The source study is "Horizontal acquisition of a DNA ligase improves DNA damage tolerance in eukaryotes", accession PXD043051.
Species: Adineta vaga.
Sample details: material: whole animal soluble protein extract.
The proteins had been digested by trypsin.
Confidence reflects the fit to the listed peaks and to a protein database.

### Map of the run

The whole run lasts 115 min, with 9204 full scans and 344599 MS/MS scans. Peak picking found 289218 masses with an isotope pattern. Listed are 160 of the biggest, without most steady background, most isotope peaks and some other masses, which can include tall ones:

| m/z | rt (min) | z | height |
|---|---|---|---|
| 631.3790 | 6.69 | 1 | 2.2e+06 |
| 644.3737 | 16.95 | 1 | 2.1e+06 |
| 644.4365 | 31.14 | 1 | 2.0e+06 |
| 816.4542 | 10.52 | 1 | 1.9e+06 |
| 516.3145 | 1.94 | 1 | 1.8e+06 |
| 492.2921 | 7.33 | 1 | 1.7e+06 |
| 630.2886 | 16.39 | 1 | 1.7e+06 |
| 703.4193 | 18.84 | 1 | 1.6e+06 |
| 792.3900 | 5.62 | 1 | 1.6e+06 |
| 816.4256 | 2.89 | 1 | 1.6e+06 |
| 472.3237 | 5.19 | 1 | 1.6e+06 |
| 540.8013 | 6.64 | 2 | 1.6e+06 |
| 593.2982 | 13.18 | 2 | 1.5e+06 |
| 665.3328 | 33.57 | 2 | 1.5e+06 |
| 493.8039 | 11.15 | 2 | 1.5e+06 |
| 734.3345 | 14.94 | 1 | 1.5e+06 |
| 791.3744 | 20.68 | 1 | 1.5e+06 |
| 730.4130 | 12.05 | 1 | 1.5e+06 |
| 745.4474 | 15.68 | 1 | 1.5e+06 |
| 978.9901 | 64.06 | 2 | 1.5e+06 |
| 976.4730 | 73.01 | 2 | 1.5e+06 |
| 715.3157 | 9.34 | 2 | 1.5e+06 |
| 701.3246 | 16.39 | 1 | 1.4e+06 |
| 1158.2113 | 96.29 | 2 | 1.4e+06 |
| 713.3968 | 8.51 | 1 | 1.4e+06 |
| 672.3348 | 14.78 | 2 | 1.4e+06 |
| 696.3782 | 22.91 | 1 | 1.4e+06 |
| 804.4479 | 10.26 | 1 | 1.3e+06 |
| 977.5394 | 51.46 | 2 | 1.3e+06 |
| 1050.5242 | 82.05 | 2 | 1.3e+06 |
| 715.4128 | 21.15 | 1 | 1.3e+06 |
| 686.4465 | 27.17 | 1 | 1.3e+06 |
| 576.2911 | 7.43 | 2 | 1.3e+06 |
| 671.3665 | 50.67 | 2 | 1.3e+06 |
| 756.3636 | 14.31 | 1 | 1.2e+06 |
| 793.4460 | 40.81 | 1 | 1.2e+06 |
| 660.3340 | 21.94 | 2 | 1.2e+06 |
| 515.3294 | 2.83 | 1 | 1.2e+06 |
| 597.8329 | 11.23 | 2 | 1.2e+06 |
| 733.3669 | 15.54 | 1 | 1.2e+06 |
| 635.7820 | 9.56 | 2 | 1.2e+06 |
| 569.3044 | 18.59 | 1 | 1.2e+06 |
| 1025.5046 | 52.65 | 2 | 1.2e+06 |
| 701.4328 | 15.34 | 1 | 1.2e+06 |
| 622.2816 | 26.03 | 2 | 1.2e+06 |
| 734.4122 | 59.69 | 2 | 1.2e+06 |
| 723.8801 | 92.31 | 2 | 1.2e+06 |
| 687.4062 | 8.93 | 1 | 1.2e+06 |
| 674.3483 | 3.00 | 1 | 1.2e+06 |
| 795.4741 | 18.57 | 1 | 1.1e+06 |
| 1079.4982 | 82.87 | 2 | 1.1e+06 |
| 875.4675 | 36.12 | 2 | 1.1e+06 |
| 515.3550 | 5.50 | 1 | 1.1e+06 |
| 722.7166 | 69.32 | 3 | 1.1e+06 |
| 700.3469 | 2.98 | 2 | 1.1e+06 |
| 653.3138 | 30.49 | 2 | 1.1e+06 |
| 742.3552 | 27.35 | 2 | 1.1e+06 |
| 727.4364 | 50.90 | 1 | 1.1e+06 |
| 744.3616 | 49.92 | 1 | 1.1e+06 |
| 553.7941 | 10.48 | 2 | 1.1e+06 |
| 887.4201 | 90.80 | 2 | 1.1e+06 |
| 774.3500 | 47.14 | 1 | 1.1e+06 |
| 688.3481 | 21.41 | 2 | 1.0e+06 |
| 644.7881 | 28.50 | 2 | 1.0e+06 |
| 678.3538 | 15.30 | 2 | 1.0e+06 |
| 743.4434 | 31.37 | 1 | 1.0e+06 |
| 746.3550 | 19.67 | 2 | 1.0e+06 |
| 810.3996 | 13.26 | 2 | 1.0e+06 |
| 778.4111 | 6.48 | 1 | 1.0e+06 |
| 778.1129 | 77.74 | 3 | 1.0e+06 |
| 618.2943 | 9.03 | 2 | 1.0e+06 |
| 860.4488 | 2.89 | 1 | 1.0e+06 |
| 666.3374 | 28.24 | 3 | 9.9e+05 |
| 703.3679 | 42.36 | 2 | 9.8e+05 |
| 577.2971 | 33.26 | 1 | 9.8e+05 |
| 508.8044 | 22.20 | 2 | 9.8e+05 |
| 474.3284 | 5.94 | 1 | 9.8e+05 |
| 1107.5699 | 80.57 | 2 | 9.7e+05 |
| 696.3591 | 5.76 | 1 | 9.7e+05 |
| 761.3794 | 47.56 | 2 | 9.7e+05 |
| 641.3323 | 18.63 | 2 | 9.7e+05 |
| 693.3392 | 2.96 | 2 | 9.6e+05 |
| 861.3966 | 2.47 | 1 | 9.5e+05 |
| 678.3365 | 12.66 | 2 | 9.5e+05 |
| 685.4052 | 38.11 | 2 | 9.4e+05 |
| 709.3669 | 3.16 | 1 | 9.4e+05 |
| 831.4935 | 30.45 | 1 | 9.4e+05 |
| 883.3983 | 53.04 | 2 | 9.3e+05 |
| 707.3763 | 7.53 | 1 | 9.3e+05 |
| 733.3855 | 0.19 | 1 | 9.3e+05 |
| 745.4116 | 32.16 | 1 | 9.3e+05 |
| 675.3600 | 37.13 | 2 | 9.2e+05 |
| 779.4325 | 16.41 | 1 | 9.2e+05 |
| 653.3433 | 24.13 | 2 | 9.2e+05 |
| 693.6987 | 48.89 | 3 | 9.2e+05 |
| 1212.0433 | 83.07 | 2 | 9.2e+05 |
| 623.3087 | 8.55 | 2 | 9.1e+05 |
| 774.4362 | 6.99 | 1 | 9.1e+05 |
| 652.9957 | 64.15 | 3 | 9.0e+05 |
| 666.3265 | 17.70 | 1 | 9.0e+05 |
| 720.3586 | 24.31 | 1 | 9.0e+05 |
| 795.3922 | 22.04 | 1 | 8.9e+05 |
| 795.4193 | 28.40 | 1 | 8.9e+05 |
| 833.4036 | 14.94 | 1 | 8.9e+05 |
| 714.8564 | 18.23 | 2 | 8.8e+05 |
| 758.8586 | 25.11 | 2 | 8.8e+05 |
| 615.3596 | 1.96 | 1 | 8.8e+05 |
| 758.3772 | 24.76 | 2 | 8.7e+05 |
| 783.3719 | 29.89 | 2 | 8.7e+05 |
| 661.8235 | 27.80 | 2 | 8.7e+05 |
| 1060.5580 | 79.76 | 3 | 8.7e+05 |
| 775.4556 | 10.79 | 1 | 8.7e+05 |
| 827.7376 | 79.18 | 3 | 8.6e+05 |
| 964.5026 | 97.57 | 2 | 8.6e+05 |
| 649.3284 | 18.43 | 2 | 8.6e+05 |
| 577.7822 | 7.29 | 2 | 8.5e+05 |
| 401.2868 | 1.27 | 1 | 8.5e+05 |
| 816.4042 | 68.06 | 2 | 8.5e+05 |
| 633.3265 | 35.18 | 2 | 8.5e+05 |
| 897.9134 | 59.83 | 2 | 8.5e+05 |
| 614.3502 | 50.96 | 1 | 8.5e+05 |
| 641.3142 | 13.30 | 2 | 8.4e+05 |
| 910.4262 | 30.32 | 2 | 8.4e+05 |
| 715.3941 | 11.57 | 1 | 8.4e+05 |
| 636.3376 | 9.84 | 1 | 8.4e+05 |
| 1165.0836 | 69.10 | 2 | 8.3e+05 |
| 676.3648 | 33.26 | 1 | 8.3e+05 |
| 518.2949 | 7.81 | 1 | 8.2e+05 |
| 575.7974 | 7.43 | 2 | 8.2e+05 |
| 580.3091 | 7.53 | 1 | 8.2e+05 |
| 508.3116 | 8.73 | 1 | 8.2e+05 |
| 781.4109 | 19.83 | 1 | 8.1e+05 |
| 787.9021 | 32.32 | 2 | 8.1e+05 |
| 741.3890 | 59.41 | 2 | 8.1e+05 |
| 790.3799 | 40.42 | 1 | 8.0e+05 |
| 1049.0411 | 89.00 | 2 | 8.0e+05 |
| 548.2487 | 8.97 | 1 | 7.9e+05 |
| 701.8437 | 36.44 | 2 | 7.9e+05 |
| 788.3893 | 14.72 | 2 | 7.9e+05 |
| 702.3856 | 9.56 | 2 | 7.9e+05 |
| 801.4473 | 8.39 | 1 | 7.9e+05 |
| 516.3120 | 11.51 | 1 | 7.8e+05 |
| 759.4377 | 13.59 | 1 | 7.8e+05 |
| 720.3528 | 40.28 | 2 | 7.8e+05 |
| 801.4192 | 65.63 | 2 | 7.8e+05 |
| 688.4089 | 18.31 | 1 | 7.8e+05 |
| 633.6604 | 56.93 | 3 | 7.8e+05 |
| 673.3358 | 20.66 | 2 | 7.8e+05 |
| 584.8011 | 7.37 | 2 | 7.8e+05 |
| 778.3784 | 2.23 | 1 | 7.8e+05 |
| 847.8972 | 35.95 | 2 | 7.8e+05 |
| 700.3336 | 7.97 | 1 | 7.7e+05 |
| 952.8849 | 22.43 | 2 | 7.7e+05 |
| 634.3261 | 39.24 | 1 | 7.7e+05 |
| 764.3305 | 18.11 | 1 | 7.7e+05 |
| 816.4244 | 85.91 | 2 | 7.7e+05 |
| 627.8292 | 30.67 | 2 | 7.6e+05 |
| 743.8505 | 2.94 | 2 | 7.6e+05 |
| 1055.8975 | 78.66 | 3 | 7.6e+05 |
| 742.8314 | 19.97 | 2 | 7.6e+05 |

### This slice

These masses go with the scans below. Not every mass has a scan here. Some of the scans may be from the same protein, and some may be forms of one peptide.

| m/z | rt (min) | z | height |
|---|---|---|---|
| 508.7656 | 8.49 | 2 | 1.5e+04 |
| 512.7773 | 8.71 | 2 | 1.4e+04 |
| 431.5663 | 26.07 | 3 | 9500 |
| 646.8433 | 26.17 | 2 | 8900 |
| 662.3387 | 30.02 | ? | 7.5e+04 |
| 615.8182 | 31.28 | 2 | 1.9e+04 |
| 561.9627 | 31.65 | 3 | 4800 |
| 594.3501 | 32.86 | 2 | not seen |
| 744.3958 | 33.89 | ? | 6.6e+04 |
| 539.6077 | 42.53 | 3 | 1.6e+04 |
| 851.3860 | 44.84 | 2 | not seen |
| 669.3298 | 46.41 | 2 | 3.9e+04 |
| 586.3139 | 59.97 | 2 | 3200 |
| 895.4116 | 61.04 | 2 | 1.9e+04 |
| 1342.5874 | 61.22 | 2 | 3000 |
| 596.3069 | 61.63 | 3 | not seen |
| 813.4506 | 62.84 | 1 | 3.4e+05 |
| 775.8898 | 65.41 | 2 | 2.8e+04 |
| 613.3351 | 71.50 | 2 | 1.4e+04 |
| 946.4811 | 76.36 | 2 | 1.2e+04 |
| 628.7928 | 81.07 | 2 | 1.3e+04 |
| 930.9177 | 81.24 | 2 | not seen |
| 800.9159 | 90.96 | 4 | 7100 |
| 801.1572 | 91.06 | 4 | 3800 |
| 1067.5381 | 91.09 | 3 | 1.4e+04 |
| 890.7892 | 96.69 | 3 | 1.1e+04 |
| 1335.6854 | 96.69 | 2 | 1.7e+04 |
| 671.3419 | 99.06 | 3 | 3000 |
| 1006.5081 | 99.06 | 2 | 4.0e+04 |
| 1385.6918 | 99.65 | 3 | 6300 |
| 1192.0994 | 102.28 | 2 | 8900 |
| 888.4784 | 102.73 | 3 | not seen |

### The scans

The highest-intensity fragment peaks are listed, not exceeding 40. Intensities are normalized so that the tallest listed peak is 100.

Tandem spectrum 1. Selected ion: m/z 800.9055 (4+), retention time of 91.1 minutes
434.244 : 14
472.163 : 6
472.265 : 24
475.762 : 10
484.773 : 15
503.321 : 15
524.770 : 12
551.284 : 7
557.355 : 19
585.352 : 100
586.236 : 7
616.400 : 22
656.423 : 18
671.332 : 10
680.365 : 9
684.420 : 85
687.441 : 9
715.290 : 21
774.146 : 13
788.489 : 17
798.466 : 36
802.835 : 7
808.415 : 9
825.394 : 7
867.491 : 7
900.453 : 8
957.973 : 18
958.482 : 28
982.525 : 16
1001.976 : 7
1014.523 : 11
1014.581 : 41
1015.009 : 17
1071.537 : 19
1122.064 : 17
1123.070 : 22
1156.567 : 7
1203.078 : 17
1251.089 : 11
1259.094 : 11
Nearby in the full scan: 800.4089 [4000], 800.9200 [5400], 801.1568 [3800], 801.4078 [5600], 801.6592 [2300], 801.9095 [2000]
Leading candidate: RFPALVNC(cam)TNIDWFHEWPETALVSVAK, secure
Fragment assignments:
mz,ion
503.321,y5
616.400,y6
687.441,y7
788.489,y8
1014.581,y10
900.453,y15^2
957.973,y16^2
1014.523,y17^2
1071.537,y18^2
1122.064,y19^2
1259.094,y21^2
472.265,b4
585.352,b5
684.420,b6
798.466,b7
958.482,b8
1156.567,b10-17
557.355,a5
656.423,a6

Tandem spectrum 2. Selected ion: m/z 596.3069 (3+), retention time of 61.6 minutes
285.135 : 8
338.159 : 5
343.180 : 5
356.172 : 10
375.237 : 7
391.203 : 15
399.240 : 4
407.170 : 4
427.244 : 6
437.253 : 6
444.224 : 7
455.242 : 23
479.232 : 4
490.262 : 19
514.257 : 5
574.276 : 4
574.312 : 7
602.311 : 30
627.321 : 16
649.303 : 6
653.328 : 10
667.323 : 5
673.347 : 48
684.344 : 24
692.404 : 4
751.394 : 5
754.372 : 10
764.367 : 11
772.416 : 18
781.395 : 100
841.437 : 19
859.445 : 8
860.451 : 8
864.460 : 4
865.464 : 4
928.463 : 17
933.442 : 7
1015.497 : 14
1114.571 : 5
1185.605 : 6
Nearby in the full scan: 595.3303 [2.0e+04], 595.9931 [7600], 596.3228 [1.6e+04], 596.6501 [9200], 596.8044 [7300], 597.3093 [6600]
Leading candidate: HFAVFAVSFPGHDSLR, secure
Fragment assignments:
mz,ion
375.237,y3
490.262,y4
627.321,y5
684.344,y6
781.395,y7
391.203,y7^2
928.463,y8
1015.497,y9
1114.571,y10
1185.605,y11
285.135,b2
356.172,b3
455.242,b4
602.311,b5
673.347,b6
772.416,b7
859.445,b8
667.323,y6-17
764.367,y7-17
338.159,b3-18
841.437,b8-18
427.244,a4
574.312,a5
407.170,int(PGHD)

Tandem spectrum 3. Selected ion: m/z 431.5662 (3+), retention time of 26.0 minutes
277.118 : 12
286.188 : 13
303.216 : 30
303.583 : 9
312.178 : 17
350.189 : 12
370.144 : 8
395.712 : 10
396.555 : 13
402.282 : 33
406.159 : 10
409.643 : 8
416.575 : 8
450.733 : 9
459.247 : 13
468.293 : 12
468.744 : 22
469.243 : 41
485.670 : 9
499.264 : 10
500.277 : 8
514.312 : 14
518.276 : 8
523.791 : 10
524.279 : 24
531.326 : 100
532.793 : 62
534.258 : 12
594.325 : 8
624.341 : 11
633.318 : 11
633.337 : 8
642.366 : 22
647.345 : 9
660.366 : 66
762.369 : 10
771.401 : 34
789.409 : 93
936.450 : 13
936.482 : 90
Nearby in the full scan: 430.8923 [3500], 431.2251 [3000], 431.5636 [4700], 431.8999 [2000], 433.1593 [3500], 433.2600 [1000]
Leading candidate: DLKFEEEVKR, secure
Fragment assignments:
mz,ion
303.216,y2
402.282,y3
531.326,y4
660.366,y5
789.409,y6
936.482,y7
468.744,y7^2
532.793,y8^2
633.318,b5
762.369,b6
286.188,y2-17
642.366,y5-18
771.401,y6-18
523.791,y8-18^2
524.279,y8-17^2
277.118,int(FE)
406.159,int(FEE)
534.258,int(KFEE)

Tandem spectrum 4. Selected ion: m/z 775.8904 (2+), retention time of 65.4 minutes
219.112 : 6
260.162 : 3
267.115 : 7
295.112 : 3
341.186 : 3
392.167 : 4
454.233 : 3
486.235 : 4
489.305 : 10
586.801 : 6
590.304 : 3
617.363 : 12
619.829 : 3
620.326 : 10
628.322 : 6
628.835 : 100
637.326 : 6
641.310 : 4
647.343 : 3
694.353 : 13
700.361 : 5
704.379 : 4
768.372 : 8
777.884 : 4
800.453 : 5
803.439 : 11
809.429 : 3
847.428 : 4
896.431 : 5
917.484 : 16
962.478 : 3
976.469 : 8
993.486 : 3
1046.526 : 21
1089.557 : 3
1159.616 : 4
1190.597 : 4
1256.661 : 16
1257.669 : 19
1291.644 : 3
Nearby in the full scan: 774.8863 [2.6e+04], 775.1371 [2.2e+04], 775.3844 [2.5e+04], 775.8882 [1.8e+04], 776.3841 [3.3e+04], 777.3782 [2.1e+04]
Leading candidate: unknown

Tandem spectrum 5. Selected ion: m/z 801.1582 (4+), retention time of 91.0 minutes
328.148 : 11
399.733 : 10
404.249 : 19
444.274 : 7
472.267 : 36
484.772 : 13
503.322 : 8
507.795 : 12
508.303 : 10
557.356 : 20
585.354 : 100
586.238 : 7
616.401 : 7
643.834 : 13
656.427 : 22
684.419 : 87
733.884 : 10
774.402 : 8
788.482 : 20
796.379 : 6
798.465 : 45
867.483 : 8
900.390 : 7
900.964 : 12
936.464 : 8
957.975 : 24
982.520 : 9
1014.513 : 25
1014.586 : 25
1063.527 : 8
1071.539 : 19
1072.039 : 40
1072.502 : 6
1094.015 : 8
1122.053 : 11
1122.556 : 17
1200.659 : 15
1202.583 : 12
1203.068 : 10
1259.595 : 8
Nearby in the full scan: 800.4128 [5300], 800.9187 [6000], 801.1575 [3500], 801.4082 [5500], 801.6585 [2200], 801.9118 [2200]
Leading candidate: RFPALVNC(cam)TNIDWFHEWPETALVSVAK isolated at M+1, secure
Fragment assignments:
mz,ion
404.249,y4
503.322,y5
616.401,y6
788.482,y8
1014.586,y10
507.795,y10^2
1200.659,y11
733.884,y13^2
957.975,y16^2
1014.513,y17^2
1071.539,y18^2
1122.053,y19^2
472.267,b4
585.354,b5
684.419,b6
798.465,b7
399.733,b7^2
643.834,b11^2
936.464,b15^2
1094.015,b17^2
444.274,a4
557.356,a5
656.427,a6
328.148,int(PET)
586.238,int(DWFH)
1072.039,y18^2+i
1122.556,y19^2+i

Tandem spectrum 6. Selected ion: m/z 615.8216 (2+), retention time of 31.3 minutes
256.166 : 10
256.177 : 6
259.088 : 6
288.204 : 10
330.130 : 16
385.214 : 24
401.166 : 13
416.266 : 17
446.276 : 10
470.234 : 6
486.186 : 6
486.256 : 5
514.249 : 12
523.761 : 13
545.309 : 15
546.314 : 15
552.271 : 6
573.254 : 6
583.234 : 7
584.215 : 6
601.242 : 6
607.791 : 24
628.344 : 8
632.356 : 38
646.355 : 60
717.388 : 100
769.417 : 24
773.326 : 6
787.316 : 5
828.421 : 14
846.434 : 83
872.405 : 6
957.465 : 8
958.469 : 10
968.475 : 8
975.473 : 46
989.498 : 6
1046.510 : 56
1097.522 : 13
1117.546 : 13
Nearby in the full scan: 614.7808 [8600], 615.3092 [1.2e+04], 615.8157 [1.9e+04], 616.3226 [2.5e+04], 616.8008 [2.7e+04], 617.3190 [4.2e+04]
Leading candidate: LAAEEATEQLR, secure
Fragment assignments:
mz,ion
288.204,y2
416.266,y3
545.309,y4
646.355,y5
717.388,y6
846.434,y7
975.473,y8
1046.510,y9
523.761,y9^2
1117.546,y10
256.166,b3
385.214,b4
514.249,b5
628.344,y5-18
828.421,y7-18
957.465,y8-18
486.256,a5
330.130,int(AEE)
401.166,int(AAEE)
958.469,y8-18+i
Probable co-eluting peptide: ENGYHWITGR (2+), giving y4 446.276, b5 601.242, y5 632.356, y6 769.417, b6 787.316, y8 989.498

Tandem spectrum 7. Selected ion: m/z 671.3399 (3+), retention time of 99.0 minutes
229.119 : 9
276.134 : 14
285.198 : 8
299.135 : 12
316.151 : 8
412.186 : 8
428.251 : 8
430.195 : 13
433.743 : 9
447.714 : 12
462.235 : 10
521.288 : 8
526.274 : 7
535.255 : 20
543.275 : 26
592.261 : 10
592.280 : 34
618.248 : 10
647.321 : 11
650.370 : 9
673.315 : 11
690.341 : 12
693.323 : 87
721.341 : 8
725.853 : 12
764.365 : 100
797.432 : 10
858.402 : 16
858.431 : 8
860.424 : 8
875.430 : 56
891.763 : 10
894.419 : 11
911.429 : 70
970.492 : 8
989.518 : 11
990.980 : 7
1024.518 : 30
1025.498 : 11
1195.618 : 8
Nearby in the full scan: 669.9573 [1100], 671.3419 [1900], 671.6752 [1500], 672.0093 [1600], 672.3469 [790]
Leading candidate: DLSNIFQGILFATGEC(cam)VK, secure
Fragment assignments:
mz,ion
535.255,y4
592.280,y5
693.323,y6
764.365,y7
911.429,y8
1024.518,y9
229.119,b2
316.151,b3
430.195,b4
543.275,b5
690.341,b6
875.430,b8
894.419,y8-17
412.186,b4-18
673.315,b6-17
858.402,b8-17
970.492,b9-18
276.134,int(FQ)
428.251,int(LSNI)
462.235,int(SNIF)

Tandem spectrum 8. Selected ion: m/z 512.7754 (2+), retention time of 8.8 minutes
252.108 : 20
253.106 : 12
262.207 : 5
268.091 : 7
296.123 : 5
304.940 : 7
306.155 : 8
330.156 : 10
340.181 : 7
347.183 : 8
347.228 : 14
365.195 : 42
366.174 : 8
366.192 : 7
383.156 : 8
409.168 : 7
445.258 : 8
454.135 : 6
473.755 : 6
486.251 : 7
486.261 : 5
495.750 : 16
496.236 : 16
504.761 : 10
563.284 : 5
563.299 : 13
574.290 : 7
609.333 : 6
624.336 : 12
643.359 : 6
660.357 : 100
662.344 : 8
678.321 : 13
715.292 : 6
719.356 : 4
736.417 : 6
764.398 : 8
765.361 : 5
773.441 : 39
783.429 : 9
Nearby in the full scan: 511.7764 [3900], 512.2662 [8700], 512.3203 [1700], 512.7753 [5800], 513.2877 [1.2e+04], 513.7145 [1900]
Leading candidate: NHIPESSLK, secure
Fragment assignments:
mz,ion
347.228,y3
563.299,y5
660.357,y6
773.441,y7
252.108,b2
365.195,b3
678.321,b6
765.361,b7
347.183,b3-18

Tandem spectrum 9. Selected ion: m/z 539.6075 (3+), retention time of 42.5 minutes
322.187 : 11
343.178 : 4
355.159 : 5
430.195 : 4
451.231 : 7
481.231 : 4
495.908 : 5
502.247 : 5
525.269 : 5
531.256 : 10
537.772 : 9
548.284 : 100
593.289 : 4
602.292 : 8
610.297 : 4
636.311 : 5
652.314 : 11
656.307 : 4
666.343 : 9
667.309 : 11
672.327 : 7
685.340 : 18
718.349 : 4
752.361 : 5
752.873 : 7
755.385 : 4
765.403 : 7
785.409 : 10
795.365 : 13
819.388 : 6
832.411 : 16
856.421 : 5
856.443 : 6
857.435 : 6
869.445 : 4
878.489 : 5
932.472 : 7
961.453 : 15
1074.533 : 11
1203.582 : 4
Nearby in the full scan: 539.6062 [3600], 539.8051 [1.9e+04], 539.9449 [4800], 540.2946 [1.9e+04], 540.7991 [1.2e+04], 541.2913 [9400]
Leading candidate: LGDKEIEFHPEFR, secure
Fragment assignments:
mz,ion
322.187,y2
451.231,y3
548.284,y4
685.340,y5
343.178,y5^2
832.411,y6
961.453,y7
481.231,y7^2
1074.533,y8
537.772,y8^2
1203.582,y9
602.292,y9^2
666.343,y10^2
752.361,y12^2
785.409,b7
932.472,b8
531.256,y4-17
593.289,y9-18^2
525.269,b5-18
430.195,int(GDKE)

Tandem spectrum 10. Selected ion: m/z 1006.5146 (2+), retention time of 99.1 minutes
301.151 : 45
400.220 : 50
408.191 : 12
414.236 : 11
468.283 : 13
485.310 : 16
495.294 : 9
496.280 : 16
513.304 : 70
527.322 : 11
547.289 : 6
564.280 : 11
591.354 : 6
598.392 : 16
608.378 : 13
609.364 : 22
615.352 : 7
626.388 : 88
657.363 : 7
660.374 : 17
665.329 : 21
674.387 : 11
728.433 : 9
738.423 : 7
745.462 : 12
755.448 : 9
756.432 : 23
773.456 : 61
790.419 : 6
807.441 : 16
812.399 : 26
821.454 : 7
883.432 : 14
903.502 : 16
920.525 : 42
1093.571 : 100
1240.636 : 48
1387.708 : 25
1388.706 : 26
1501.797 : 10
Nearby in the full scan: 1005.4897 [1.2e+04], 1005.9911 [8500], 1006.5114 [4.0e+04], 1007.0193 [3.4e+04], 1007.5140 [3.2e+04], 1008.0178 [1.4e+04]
Leading candidate: DLSNIFQGILFATGEC(cam)VK, uncertain
Fragment assignments: no assignments
Probable co-eluting peptide: SNVVLLFFPLAFTGVC(cam)TK (2+), giving b3 301.151, b4 400.220, y3 408.191, b5 513.304, y5 564.280, b6 626.388, y6 665.329, b7 773.456, y7 812.399, y8 883.432, b8 920.525, y10 1093.571, y11 1240.636, y12 1387.708

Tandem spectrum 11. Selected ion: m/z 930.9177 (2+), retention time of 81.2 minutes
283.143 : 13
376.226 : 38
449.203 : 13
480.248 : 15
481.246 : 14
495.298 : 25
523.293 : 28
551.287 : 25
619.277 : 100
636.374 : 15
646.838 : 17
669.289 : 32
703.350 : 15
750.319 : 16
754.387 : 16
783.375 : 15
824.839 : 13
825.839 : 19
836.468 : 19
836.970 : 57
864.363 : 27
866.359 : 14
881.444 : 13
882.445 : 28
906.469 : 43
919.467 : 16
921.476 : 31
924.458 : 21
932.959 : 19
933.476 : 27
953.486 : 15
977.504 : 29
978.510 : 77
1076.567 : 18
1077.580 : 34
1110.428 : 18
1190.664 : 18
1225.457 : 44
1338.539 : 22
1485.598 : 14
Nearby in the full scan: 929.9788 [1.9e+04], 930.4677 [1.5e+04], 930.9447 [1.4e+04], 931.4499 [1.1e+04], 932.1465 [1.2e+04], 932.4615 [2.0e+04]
Leading candidate: LVYFIDDMNMPEMDK, secure
Fragment assignments:
mz,ion
619.277,y5
750.319,y6
864.363,y7
1110.428,y9
1225.457,y10
1338.539,y11
1485.598,y12
824.839,y13^2
376.226,b3
523.293,b4
636.374,b5
495.298,a4
Probable co-eluting peptide: YGLGYDLVAGANIAGFEK (2+), giving y4 480.248, y5 551.287, b6 669.289, b8 881.444, y9 906.469, y10 977.504

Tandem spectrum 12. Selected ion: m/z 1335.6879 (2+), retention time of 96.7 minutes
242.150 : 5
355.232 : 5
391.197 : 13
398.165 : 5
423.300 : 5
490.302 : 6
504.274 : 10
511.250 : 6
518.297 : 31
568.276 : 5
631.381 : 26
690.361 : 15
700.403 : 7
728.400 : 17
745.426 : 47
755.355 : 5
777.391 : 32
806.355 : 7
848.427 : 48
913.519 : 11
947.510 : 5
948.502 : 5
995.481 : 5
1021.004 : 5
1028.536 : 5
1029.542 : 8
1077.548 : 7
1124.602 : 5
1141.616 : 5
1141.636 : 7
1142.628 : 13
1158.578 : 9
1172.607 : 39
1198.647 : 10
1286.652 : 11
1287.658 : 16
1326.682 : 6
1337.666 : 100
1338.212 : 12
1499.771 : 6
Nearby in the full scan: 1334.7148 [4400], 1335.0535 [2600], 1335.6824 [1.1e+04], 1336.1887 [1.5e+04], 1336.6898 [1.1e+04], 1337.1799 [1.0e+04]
Leading candidate: AGILYINPQDLGWGPQVATWIDSR, probable
Fragment assignments:
mz,ion
777.391,y6
848.427,y7
1172.607,y10
1158.578,y20^2
242.150,b3
355.232,b4
518.297,b5
631.381,b6
745.426,b7
1198.647,b11
728.400,b7-17
490.302,a5
1326.682,parent-18^2
391.197,int(YIN)
511.250,int(PQDLG)

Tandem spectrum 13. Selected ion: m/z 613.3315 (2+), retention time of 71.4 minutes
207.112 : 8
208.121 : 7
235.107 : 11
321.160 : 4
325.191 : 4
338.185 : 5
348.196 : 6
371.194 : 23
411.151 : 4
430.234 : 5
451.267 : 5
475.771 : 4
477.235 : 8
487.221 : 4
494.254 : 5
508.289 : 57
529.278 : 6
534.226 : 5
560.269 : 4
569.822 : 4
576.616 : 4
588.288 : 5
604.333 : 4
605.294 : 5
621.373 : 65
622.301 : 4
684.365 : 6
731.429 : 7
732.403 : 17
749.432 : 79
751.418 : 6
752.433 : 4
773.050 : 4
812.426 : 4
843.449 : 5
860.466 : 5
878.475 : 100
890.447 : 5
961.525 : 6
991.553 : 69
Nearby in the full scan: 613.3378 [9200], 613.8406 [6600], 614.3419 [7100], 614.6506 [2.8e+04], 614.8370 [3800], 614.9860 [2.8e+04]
Leading candidate: SFLEQIGLYR, secure
Fragment assignments:
mz,ion
338.185,y2
451.267,y3
508.289,y4
621.373,y5
749.432,y6
878.475,y7
991.553,y8
569.822,y9^2
235.107,b2
348.196,b3
477.235,b4
605.294,b5
321.160,y2-17
732.403,y6-17
860.466,y7-18
207.112,a2
604.333,parent-18^2
371.194,int(LEQ)

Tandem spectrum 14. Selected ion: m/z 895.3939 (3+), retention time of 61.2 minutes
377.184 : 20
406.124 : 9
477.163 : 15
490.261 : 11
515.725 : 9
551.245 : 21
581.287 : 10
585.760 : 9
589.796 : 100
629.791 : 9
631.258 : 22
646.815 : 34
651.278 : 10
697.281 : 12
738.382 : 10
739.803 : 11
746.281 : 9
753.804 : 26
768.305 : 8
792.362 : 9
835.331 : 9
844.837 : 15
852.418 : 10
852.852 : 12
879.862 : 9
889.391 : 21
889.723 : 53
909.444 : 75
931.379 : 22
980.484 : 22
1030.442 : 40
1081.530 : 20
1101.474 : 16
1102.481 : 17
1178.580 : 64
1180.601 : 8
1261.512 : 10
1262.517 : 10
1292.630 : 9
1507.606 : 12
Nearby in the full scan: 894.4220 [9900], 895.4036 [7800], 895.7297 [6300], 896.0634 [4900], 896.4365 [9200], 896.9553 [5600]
Leading candidate: DIHNC(cam)QYVAC(cam)MNPTAGNFTIDSR, secure
Fragment assignments:
mz,ion
377.184,y3
490.261,y4
738.382,y6
852.418,y7
909.444,y8
980.484,y9
1081.530,y10
1178.580,y11
589.796,y11^2
1292.630,y12
646.815,y12^2
792.362,y14^2
768.305,b6
931.379,b7
1030.442,b8
515.725,b8^2
1101.474,b9
551.245,b9^2
1261.512,b10
631.258,b10^2
753.804,b12^2
852.852,b14^2
581.287,y11-17^2
879.862,b15-17^2
889.391,parent-18^3
889.723,parent-17^3
406.124,int(C(cam)MN)
477.163,int(AC(cam)MN)
1102.481,b9+i
1262.517,b10+i

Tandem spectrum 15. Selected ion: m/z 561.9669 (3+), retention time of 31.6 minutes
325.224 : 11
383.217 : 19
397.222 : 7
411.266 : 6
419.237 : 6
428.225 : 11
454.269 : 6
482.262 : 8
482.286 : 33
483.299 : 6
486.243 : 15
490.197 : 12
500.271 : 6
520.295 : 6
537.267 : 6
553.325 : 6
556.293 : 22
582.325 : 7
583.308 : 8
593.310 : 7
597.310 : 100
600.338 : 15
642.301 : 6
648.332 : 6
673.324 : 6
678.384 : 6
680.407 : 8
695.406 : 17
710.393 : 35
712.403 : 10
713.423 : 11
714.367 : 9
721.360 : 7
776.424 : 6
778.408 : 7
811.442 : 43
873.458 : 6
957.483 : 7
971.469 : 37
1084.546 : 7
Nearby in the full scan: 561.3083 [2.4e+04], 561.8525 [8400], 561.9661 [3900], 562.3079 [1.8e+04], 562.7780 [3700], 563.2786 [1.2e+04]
Leading candidate: QKIETIC(cam)TIDVHAR, secure
Fragment assignments:
mz,ion
383.217,y3
482.286,y4
597.310,y5
710.393,y6
811.442,y7
971.469,y8
486.243,y8^2
1084.546,y9
593.310,y10^2
714.367,y12^2
778.408,y13^2
600.338,b5
713.423,b6
873.458,b7
397.222,y7-18^2
482.262,b4-17
582.325,b5-18
583.308,b5-17
695.406,b6-18
428.225,b7-18^2
957.483,b8-17
556.293,parent-17^3
490.197,int(C(cam)TID)

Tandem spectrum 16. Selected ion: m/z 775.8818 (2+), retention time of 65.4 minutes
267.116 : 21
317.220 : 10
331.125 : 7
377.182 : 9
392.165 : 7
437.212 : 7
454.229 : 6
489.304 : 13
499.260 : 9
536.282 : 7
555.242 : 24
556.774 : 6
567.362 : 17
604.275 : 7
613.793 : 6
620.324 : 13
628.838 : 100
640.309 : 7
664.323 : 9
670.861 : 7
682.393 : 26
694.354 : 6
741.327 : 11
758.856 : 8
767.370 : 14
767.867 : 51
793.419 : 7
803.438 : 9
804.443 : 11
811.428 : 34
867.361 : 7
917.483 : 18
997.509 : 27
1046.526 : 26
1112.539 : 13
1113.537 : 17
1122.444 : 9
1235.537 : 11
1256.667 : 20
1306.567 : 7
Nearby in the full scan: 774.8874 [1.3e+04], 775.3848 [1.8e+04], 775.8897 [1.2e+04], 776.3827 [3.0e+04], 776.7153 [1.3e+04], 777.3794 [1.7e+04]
Leading candidate: not identified

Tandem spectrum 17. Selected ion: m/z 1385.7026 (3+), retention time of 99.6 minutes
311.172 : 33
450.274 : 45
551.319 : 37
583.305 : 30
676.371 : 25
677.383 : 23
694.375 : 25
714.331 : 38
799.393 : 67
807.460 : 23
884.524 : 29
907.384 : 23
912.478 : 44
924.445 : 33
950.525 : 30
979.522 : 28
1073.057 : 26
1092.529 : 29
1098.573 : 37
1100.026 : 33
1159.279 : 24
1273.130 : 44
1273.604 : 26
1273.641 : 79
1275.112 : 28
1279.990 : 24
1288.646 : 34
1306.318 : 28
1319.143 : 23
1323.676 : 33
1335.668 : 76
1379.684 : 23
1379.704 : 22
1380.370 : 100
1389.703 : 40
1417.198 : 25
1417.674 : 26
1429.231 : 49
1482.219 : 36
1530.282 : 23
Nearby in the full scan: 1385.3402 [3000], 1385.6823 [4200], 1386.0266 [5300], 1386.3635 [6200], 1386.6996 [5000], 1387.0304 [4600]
Leading candidate: LQSLNNELWTVVNVPFNYYTSSEMLQSILEKPLER, uncertain
Fragment assignments:
mz,ion
884.524,y7
1273.130,y21^2
1379.684,y23^2
1429.231,y24^2
799.393,b7
912.478,b8
1098.573,b9
311.172,b3-18
1379.704,parent-18^3
1273.641,y21^2+i

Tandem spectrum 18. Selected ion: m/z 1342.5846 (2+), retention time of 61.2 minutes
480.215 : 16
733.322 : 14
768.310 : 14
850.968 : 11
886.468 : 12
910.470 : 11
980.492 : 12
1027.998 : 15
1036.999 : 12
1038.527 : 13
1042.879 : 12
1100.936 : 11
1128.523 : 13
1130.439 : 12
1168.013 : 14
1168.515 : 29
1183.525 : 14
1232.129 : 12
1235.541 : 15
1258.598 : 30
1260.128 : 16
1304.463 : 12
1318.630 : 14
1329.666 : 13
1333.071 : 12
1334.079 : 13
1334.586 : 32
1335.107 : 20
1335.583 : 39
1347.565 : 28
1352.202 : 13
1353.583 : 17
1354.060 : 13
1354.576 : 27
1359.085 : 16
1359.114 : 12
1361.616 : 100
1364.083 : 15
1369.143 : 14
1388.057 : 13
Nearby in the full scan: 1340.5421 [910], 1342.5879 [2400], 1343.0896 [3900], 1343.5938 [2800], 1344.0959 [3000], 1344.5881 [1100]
Leading candidate: DIHNC(cam)QYVAC(cam)MNPTAGNFTIDSR, uncertain
Fragment assignments:
mz,ion
980.492,y9
480.215,b4
768.310,b6
1334.079,parent-17^2
1334.586,parent-17^2+i

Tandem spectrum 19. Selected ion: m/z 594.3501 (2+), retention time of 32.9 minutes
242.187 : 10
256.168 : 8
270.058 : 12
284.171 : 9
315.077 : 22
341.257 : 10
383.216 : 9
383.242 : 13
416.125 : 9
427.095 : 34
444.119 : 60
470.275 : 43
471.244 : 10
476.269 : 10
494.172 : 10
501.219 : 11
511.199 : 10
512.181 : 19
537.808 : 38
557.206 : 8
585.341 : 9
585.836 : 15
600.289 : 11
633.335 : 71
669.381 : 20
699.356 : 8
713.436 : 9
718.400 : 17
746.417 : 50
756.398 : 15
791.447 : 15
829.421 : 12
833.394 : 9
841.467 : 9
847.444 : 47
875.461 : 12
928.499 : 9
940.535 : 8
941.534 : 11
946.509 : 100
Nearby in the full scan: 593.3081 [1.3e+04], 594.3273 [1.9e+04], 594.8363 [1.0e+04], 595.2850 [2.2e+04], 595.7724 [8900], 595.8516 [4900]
Leading candidate: LKVEE(me)VEVTK, favoured; or LKVEEVE(me)VTK, outside chance
The peaks do not settle the modification site.
Fragment assignments (best match):
mz,ion
476.269,y4
718.400,y6
847.444,y7
946.509,y8
537.808,y9^2
242.187,b2
341.257,b3
841.467,b7
940.535,b8
829.421,y7-18
928.499,y8-18
585.341,parent-18^2
585.836,parent-17^2
471.244,int(VEE(me)V)
501.219,int(EE(me)VE)

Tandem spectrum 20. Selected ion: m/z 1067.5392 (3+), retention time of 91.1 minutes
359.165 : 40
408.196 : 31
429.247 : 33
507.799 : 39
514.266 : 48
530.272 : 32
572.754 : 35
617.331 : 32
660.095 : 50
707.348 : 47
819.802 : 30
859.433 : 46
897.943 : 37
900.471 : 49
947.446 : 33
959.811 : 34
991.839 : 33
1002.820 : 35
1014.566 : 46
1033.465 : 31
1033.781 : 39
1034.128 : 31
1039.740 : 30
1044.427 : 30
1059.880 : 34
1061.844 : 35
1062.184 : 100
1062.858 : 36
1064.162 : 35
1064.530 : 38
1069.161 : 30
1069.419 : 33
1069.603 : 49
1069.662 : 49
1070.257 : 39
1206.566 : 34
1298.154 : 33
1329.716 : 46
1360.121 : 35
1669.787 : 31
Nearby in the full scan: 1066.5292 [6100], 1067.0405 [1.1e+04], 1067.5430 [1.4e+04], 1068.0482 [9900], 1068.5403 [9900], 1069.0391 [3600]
Leading candidate: RFPALVNC(cam)TNIDWFHEWPETALVSVAK, uncertain
Fragment assignments:
mz,ion
1014.566,y10
507.799,y10^2
1329.716,y12
900.471,y15^2
530.272,b9^2
859.433,b14-17^2
1061.844,parent-17^3
1062.184,parent-17^3+i

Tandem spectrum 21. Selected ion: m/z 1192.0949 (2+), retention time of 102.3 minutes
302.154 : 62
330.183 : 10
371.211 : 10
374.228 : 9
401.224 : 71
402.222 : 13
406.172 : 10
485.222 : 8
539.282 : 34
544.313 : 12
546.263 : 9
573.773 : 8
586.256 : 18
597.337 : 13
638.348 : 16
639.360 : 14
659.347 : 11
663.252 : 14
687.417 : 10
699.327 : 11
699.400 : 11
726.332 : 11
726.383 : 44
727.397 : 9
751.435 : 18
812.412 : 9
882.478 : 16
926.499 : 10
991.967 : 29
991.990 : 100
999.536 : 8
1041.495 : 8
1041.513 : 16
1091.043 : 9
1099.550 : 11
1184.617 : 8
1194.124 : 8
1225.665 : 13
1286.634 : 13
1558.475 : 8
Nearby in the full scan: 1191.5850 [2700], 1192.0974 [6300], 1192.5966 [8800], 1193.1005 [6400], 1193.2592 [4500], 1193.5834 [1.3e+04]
Leading candidate: AMVVPDIEMIC(cam)EIMLVTSGFK, probable
Fragment assignments:
mz,ion
539.282,y5
638.348,y6
751.435,y7
882.478,y8
991.990,y17^2
1041.513,y18^2
1091.043,y19^2
302.154,b3
401.224,b4
726.383,b7
1099.550,b10
330.183,int(MVV)
586.256,int(PDIEM)

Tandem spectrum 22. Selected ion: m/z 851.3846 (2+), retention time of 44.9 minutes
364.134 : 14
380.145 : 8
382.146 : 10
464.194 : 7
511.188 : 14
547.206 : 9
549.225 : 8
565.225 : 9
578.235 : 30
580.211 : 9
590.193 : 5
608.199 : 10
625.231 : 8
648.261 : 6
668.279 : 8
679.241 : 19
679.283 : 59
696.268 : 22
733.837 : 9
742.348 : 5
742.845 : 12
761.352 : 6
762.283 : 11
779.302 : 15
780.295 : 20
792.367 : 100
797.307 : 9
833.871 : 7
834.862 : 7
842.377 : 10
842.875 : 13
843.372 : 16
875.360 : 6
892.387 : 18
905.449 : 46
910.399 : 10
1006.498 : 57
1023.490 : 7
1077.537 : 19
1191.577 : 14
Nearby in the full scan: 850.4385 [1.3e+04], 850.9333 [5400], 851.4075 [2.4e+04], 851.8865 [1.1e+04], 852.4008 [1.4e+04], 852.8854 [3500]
Leading candidate: MSYENATILTNC(cam)ER, secure
Fragment assignments:
mz,ion
464.194,y3
578.235,y4
679.283,y5
792.367,y6
905.449,y7
1006.498,y8
1077.537,y9
1191.577,y10
742.348,y12^2
382.146,b3
511.188,b4
625.231,b5
696.268,b6
797.307,b7
910.399,b8
1023.490,b9
733.837,y12-17^2
364.134,b3-18
608.199,b5-17
679.241,b6-17
779.302,b7-18
780.295,b7-17
892.387,b8-18
842.377,parent-18^2
842.875,parent-17^2
380.145,int(SYE)
843.372,parent-17^2+i

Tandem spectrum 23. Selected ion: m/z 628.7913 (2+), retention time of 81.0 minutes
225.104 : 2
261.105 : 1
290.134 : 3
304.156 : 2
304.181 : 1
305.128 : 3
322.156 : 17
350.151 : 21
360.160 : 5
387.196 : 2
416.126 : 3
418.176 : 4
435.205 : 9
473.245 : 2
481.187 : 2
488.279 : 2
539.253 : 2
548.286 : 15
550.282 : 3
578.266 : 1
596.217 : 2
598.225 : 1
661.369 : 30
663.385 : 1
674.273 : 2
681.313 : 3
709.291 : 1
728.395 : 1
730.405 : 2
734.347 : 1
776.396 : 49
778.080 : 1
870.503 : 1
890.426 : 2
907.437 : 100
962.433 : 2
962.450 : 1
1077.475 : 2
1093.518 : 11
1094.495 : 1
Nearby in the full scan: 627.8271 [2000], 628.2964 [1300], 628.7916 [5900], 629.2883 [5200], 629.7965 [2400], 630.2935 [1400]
Leading candidate: YWMDLLMER, secure
Fragment assignments:
mz,ion
304.156,y2
435.205,y3
548.286,y4
661.369,y5
776.396,y6
907.437,y7
1093.518,y8
350.151,b2
481.187,b3
596.217,b4
709.291,b5
418.176,y3-17
322.156,a2
360.160,int(MDL)
473.245,int(MDLL)

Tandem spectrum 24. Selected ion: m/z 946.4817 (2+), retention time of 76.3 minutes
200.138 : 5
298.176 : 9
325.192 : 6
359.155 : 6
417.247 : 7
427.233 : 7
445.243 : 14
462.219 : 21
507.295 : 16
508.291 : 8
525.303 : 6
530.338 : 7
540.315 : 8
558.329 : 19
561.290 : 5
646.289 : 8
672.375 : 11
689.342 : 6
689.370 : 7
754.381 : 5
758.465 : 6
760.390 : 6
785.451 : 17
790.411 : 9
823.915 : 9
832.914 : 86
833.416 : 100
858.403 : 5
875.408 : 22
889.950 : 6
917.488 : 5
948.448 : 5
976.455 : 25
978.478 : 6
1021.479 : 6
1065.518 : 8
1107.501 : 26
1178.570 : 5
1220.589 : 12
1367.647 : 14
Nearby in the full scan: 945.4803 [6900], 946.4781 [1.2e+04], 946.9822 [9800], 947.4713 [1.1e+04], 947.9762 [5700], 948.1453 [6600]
Leading candidate: NIPTVFLMTDAQVADEK, secure
Fragment assignments:
mz,ion
462.219,y4
561.290,y5
689.342,y6
760.390,y7
875.408,y8
976.455,y9
1107.501,y10
1220.589,y11
1367.647,y12
832.914,y15^2
325.192,b3
525.303,b5
672.375,b6
785.451,b7
823.915,y15-18^2
507.295,b5-18
200.138,a2
298.176,int(PTV)
445.243,int(PTVF)
558.329,int(PTVFL)
689.370,int(PTVFLM)
833.416,y15^2+i

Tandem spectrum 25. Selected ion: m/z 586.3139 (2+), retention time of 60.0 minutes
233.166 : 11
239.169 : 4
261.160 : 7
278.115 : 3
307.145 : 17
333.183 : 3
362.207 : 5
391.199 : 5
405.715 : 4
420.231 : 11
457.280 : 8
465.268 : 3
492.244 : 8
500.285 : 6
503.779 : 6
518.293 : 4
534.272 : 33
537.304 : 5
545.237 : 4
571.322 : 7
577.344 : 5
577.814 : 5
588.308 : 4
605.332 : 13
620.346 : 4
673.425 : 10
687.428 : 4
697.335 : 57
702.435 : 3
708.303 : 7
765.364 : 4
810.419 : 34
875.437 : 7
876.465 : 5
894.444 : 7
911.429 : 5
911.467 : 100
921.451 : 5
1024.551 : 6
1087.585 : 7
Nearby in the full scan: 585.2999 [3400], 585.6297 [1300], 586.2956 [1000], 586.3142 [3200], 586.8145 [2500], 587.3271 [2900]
Leading candidate: FITLYNLC(cam)K, secure
Fragment assignments:
mz,ion
307.145,y2
420.231,y3
534.272,y4
697.335,y5
810.419,y6
405.715,y6^2
911.467,y7
1024.551,y8
261.160,b2
362.207,b3
894.444,y7-17
503.779,y8-18^2
457.280,b4-18
620.346,b5-18
233.166,a2
278.115,int(YN)
391.199,int(LYN)
492.244,int(TLYN)

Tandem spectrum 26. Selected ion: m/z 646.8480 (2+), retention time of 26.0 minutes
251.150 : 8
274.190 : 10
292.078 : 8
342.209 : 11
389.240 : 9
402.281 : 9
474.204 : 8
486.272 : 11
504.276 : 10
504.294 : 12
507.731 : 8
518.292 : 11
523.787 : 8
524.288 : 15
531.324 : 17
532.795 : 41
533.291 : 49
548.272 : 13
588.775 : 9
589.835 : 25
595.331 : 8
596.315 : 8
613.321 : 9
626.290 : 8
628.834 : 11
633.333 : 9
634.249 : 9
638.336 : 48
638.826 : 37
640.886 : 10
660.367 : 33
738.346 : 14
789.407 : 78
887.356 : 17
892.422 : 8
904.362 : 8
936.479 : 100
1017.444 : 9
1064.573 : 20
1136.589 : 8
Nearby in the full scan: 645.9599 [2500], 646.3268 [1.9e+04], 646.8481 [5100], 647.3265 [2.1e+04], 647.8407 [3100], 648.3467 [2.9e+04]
The same neutral mass as scan 3, at another charge and at about the same time. Shared peaks include that scan's b5, y3, y4, y5, y6, y7 and y8^2.
Leading candidate: DLKFEEEVKR, secure
Fragment assignments:
mz,ion
402.281,y3
531.324,y4
660.367,y5
789.407,y6
936.479,y7
1064.573,y8
532.795,y8^2
504.276,b4
633.333,b5
523.787,y8-18^2
486.272,b4-18
638.336,parent-17^2

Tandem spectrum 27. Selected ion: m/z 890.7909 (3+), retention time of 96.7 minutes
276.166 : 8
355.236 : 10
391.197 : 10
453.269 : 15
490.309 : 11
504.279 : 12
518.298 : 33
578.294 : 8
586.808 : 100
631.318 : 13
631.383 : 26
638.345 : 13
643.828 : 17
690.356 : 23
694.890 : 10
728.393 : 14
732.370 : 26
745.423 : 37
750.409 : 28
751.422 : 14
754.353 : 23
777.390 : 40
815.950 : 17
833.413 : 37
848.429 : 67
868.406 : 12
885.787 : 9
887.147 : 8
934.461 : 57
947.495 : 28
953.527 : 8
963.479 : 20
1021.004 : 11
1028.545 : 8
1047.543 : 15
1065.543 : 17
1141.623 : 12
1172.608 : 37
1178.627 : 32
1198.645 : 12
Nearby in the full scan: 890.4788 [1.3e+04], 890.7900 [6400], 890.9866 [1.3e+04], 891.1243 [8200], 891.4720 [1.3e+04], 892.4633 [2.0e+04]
The same neutral mass as scan 12, in a different charge state and at about the same time. Shared peaks include scan 12's b4, b5, b6, b7, b11, y6, y7 and y10.
Leading candidate: AGILYINPQDLGWGPQVATWIDSR, probable
Fragment assignments:
mz,ion
777.390,y6
848.429,y7
947.495,y8
1172.608,y10
586.808,y10^2
963.479,y17^2
355.236,b4
518.298,b5
631.383,b6
745.423,b7
1198.645,b11
578.294,y10-17^2
728.393,b7-17
391.197,int(YIN)
504.279,int(LYIN)

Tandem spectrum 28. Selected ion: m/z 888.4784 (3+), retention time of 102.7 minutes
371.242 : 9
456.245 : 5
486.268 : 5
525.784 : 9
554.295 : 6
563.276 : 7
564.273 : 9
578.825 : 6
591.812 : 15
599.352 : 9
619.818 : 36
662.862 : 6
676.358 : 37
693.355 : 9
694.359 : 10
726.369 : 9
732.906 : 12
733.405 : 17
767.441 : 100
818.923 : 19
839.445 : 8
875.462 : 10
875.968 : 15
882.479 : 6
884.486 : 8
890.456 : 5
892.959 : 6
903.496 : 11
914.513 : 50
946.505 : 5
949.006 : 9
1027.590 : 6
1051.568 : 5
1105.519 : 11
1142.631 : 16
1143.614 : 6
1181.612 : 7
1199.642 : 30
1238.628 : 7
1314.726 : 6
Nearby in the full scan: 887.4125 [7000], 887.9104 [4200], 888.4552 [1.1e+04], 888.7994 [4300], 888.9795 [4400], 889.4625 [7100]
Leading candidate: IVHDDLPIFMGLIGDLFPALDVPR, secure
Fragment assignments:
mz,ion
371.242,y3
486.268,y4
599.352,y5
767.441,y7
914.513,y8
1027.590,y9
1142.631,y10
1199.642,y11
693.355,b6
903.496,b8
525.784,b9^2
1181.612,b10
1238.628,b11
619.818,b11^2
676.358,b12^2
732.906,b13^2
818.923,b15^2
875.462,b16^2
949.006,b17^2
591.812,y11-17^2
733.405,y14-17^2
882.479,parent-18^3
875.968,b16^2+i

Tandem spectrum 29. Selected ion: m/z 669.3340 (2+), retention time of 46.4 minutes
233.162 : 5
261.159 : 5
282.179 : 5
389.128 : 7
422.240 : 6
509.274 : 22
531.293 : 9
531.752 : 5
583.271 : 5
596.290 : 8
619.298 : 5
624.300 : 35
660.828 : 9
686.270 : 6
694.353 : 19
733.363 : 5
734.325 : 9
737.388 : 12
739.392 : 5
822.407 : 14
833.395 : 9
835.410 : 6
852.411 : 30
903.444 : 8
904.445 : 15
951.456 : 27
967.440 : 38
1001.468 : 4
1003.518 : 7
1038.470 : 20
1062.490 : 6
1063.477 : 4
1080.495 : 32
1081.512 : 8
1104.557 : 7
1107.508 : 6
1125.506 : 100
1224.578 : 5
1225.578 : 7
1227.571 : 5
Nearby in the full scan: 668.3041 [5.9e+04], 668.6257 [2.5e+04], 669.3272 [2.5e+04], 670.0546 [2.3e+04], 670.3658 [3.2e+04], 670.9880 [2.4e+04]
Leading candidate: LVSADDIDSFQK, secure
Fragment assignments:
mz,ion
422.240,y3
509.274,y4
624.300,y5
737.388,y6
852.411,y7
967.440,y8
1038.470,y9
1125.506,y10
1224.578,y11
1107.508,y10-18
282.179,b3-18
583.271,b6-18
660.828,parent-17^2
389.128,int(SADD)
1225.578,y11+i

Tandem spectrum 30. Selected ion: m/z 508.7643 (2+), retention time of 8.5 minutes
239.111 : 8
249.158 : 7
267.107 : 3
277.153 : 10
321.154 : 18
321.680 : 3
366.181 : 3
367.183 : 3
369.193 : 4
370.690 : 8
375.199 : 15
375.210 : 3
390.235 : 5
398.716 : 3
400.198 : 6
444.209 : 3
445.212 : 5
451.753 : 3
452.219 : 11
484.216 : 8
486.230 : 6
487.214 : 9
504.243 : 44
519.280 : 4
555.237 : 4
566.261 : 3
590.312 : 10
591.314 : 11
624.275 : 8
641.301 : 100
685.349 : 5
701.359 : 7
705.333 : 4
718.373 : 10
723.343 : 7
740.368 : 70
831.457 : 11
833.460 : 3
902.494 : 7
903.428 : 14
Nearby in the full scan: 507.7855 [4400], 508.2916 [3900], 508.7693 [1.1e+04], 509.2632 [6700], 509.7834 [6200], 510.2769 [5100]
Leading candidate: LYVHEAER, secure
Fragment assignments:
mz,ion
375.199,y3
504.243,y4
641.301,y5
321.154,y5^2
740.368,y6
370.690,y6^2
903.428,y7
452.219,y7^2
277.153,b2
486.230,y4-18
487.214,y4-17
624.275,y5-17
723.343,y6-17
249.158,a2
267.107,int(HE)
400.198,int(YVH)

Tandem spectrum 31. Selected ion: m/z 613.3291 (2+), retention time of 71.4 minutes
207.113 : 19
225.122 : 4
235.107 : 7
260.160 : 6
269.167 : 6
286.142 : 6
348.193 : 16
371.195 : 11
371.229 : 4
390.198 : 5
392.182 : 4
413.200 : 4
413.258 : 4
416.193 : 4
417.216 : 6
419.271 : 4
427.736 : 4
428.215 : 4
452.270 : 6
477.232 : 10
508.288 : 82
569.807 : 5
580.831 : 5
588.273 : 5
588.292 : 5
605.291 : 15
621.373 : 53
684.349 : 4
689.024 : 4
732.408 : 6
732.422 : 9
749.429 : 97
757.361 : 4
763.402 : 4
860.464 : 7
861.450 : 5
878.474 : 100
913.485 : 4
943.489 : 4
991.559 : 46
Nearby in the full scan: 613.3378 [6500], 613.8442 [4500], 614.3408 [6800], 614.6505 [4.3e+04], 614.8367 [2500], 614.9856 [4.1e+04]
Same precursor as scan 13 and at about the same time. The peaks in common include that scan's b3, b4, b5, y4, y5, y6, y7 and y8.
Leading candidate: SFLEQIGLYR, secure
Fragment assignments:
mz,ion
508.288,y4
621.373,y5
749.429,y6
878.474,y7
991.559,y8
569.807,y9^2
235.107,b2
348.193,b3
477.232,b4
605.291,b5
732.408,y6-17
860.464,y7-18
861.450,y7-17
588.273,b5-17
207.113,a2
371.195,int(LEQ)
428.215,int(EQIG)

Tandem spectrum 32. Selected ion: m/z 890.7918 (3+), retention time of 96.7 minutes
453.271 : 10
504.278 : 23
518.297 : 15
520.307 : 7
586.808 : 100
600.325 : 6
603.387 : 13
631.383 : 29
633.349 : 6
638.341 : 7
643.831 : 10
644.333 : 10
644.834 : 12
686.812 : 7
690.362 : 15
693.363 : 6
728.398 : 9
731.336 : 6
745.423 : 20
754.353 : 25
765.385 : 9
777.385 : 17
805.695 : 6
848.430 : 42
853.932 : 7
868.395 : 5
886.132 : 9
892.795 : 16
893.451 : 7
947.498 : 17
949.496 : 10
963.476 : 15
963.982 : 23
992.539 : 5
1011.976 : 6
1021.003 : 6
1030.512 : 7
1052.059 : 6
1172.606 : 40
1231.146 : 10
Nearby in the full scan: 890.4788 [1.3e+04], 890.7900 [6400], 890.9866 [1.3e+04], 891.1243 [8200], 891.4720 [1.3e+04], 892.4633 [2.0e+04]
The same precursor as scan 27 and at about the same time. Shared peaks include scan 27's b6, b7, y6, y7, y8, y10, y10^2 and y17^2.
Leading candidate: AGILYINPQDLGWGPQVATWIDSR, probable
Fragment assignments:
mz,ion
777.385,y6
848.430,y7
947.498,y8
1172.606,y10
586.808,y10^2
963.476,y17^2
518.297,b5
631.383,b6
745.423,b7
1011.976,y18-17^2
728.398,b7-17
603.387,a6
963.982,y17^2+i

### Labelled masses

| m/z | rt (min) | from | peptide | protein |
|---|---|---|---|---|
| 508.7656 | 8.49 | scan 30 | LYVHEAER | AAA+ ATPase domain-containing protein (A0A815EEB3) |
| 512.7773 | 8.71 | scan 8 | NHIPESSLK | AAA+ ATPase domain-containing protein (A0A815EEB3) |
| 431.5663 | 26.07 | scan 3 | DLKFEEEVKR | AAA+ ATPase domain-containing protein (A0A815EEB3) |
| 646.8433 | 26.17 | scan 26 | DLKFEEEVKR | AAA+ ATPase domain-containing protein (A0A815EEB3) |
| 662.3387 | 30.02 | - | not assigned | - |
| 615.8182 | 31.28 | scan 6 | LAAEEATEQLR | AAA+ ATPase domain-containing protein (A0A815EEB3) |
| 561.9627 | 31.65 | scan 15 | QKIETIC(cam)TIDVHAR | AAA+ ATPase domain-containing protein (A0A815EEB3) |
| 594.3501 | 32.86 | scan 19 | LKVEE(me)VEVTK (site uncertain) | AAA+ ATPase domain-containing protein (A0A815EEB3) |
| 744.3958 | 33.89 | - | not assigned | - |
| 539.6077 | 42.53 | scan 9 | LGDKEIEFHPEFR | AAA+ ATPase domain-containing protein (A0A815EEB3) |
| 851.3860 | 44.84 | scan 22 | MSYENATILTNC(cam)ER | AAA+ ATPase domain-containing protein (A0A815EEB3) |
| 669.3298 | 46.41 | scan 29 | LVSADDIDSFQK | AAA+ ATPase domain-containing protein (A0A815EEB3) |
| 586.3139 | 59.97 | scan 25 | FITLYNLC(cam)K | AAA+ ATPase domain-containing protein (A0A815EEB3) |
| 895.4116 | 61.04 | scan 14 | DIHNC(cam)QYVAC(cam)MNPTAGNFTIDSR | AAA+ ATPase domain-containing protein (A0A815EEB3) |
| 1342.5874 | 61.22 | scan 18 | DIHNC(cam)QYVAC(cam)MNPTAGNFTIDSR (uncertain) | AAA+ ATPase domain-containing protein (A0A815EEB3), if the peptide is right |
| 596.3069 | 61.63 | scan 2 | HFAVFAVSFPGHDSLR | AAA+ ATPase domain-containing protein (A0A815EEB3) |
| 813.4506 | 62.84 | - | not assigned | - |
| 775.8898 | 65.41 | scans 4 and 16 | not assigned | - |
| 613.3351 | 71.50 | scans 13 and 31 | SFLEQIGLYR | AAA+ ATPase domain-containing protein (A0A815EEB3) |
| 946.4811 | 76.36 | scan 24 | NIPTVFLMTDAQVADEK | AAA+ ATPase domain-containing protein (A0A815EEB3) |
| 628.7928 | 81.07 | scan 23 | YWMDLLMER | AAA+ ATPase domain-containing protein (A0A815EEB3) |
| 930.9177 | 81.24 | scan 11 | LVYFIDDMNMPEMDK | AAA+ ATPase domain-containing protein (A0A815EEB3) |
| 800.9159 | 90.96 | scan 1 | RFPALVNC(cam)TNIDWFHEWPETALVSVAK | AAA+ ATPase domain-containing protein (A0A815EEB3) |
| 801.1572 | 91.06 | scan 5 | RFPALVNC(cam)TNIDWFHEWPETALVSVAK isolated at M+1 | AAA+ ATPase domain-containing protein (A0A815EEB3) |
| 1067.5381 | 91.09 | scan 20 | RFPALVNC(cam)TNIDWFHEWPETALVSVAK (uncertain) | AAA+ ATPase domain-containing protein (A0A815EEB3), if the peptide is right |
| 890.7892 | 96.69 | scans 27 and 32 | AGILYINPQDLGWGPQVATWIDSR | AAA+ ATPase domain-containing protein (A0A815EEB3) |
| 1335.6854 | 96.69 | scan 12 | AGILYINPQDLGWGPQVATWIDSR | AAA+ ATPase domain-containing protein (A0A815EEB3) |
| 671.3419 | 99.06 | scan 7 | DLSNIFQGILFATGEC(cam)VK | AAA+ ATPase domain-containing protein (A0A815EEB3) |
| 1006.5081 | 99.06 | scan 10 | DLSNIFQGILFATGEC(cam)VK (uncertain) | AAA+ ATPase domain-containing protein (A0A815EEB3), if the peptide is right |
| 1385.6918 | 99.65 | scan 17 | LQSLNNELWTVVNVPFNYYTSSEMLQSILEKPLER (uncertain) | AAA+ ATPase domain-containing protein (A0A815EEB3), if the peptide is right |
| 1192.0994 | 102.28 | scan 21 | AMVVPDIEMIC(cam)EIMLVTSGFK | AAA+ ATPase domain-containing protein (A0A815EEB3) |
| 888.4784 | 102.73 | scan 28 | IVHDDLPIFMGLIGDLFPALDVPR | AAA+ ATPase domain-containing protein (A0A815EEB3) |

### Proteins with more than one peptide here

- Scans 1, 2, 3, 5, 6, 7, 8, 9, 11, 12, 13, 14, 15, 19, 21, 22, 23, 24, 25, 26, 27, 28, 29, 30, 31 and 32: 21 peptides of AAA+ ATPase domain-containing protein (EDS130_LOCUS31296, A0A815EEB3, Adineta ricciae). These scans cover residues 1779-1792, 1999-2019, 2028-2036, 2087-2110, 2113-2122, 2287-2310, 2477-2485, 2555-2569, 2598-2620, 2624-2639, 2699-2716, 2724-2731, 2737-2748, 2892-2908, 2985-3011, 3060-3069, 3107-3116, 3248-3256, 3304-3314, 3465-3478 and 3555-3567 of its 4506 residues. Scans 10, 17, 18 and 20 may belong here too.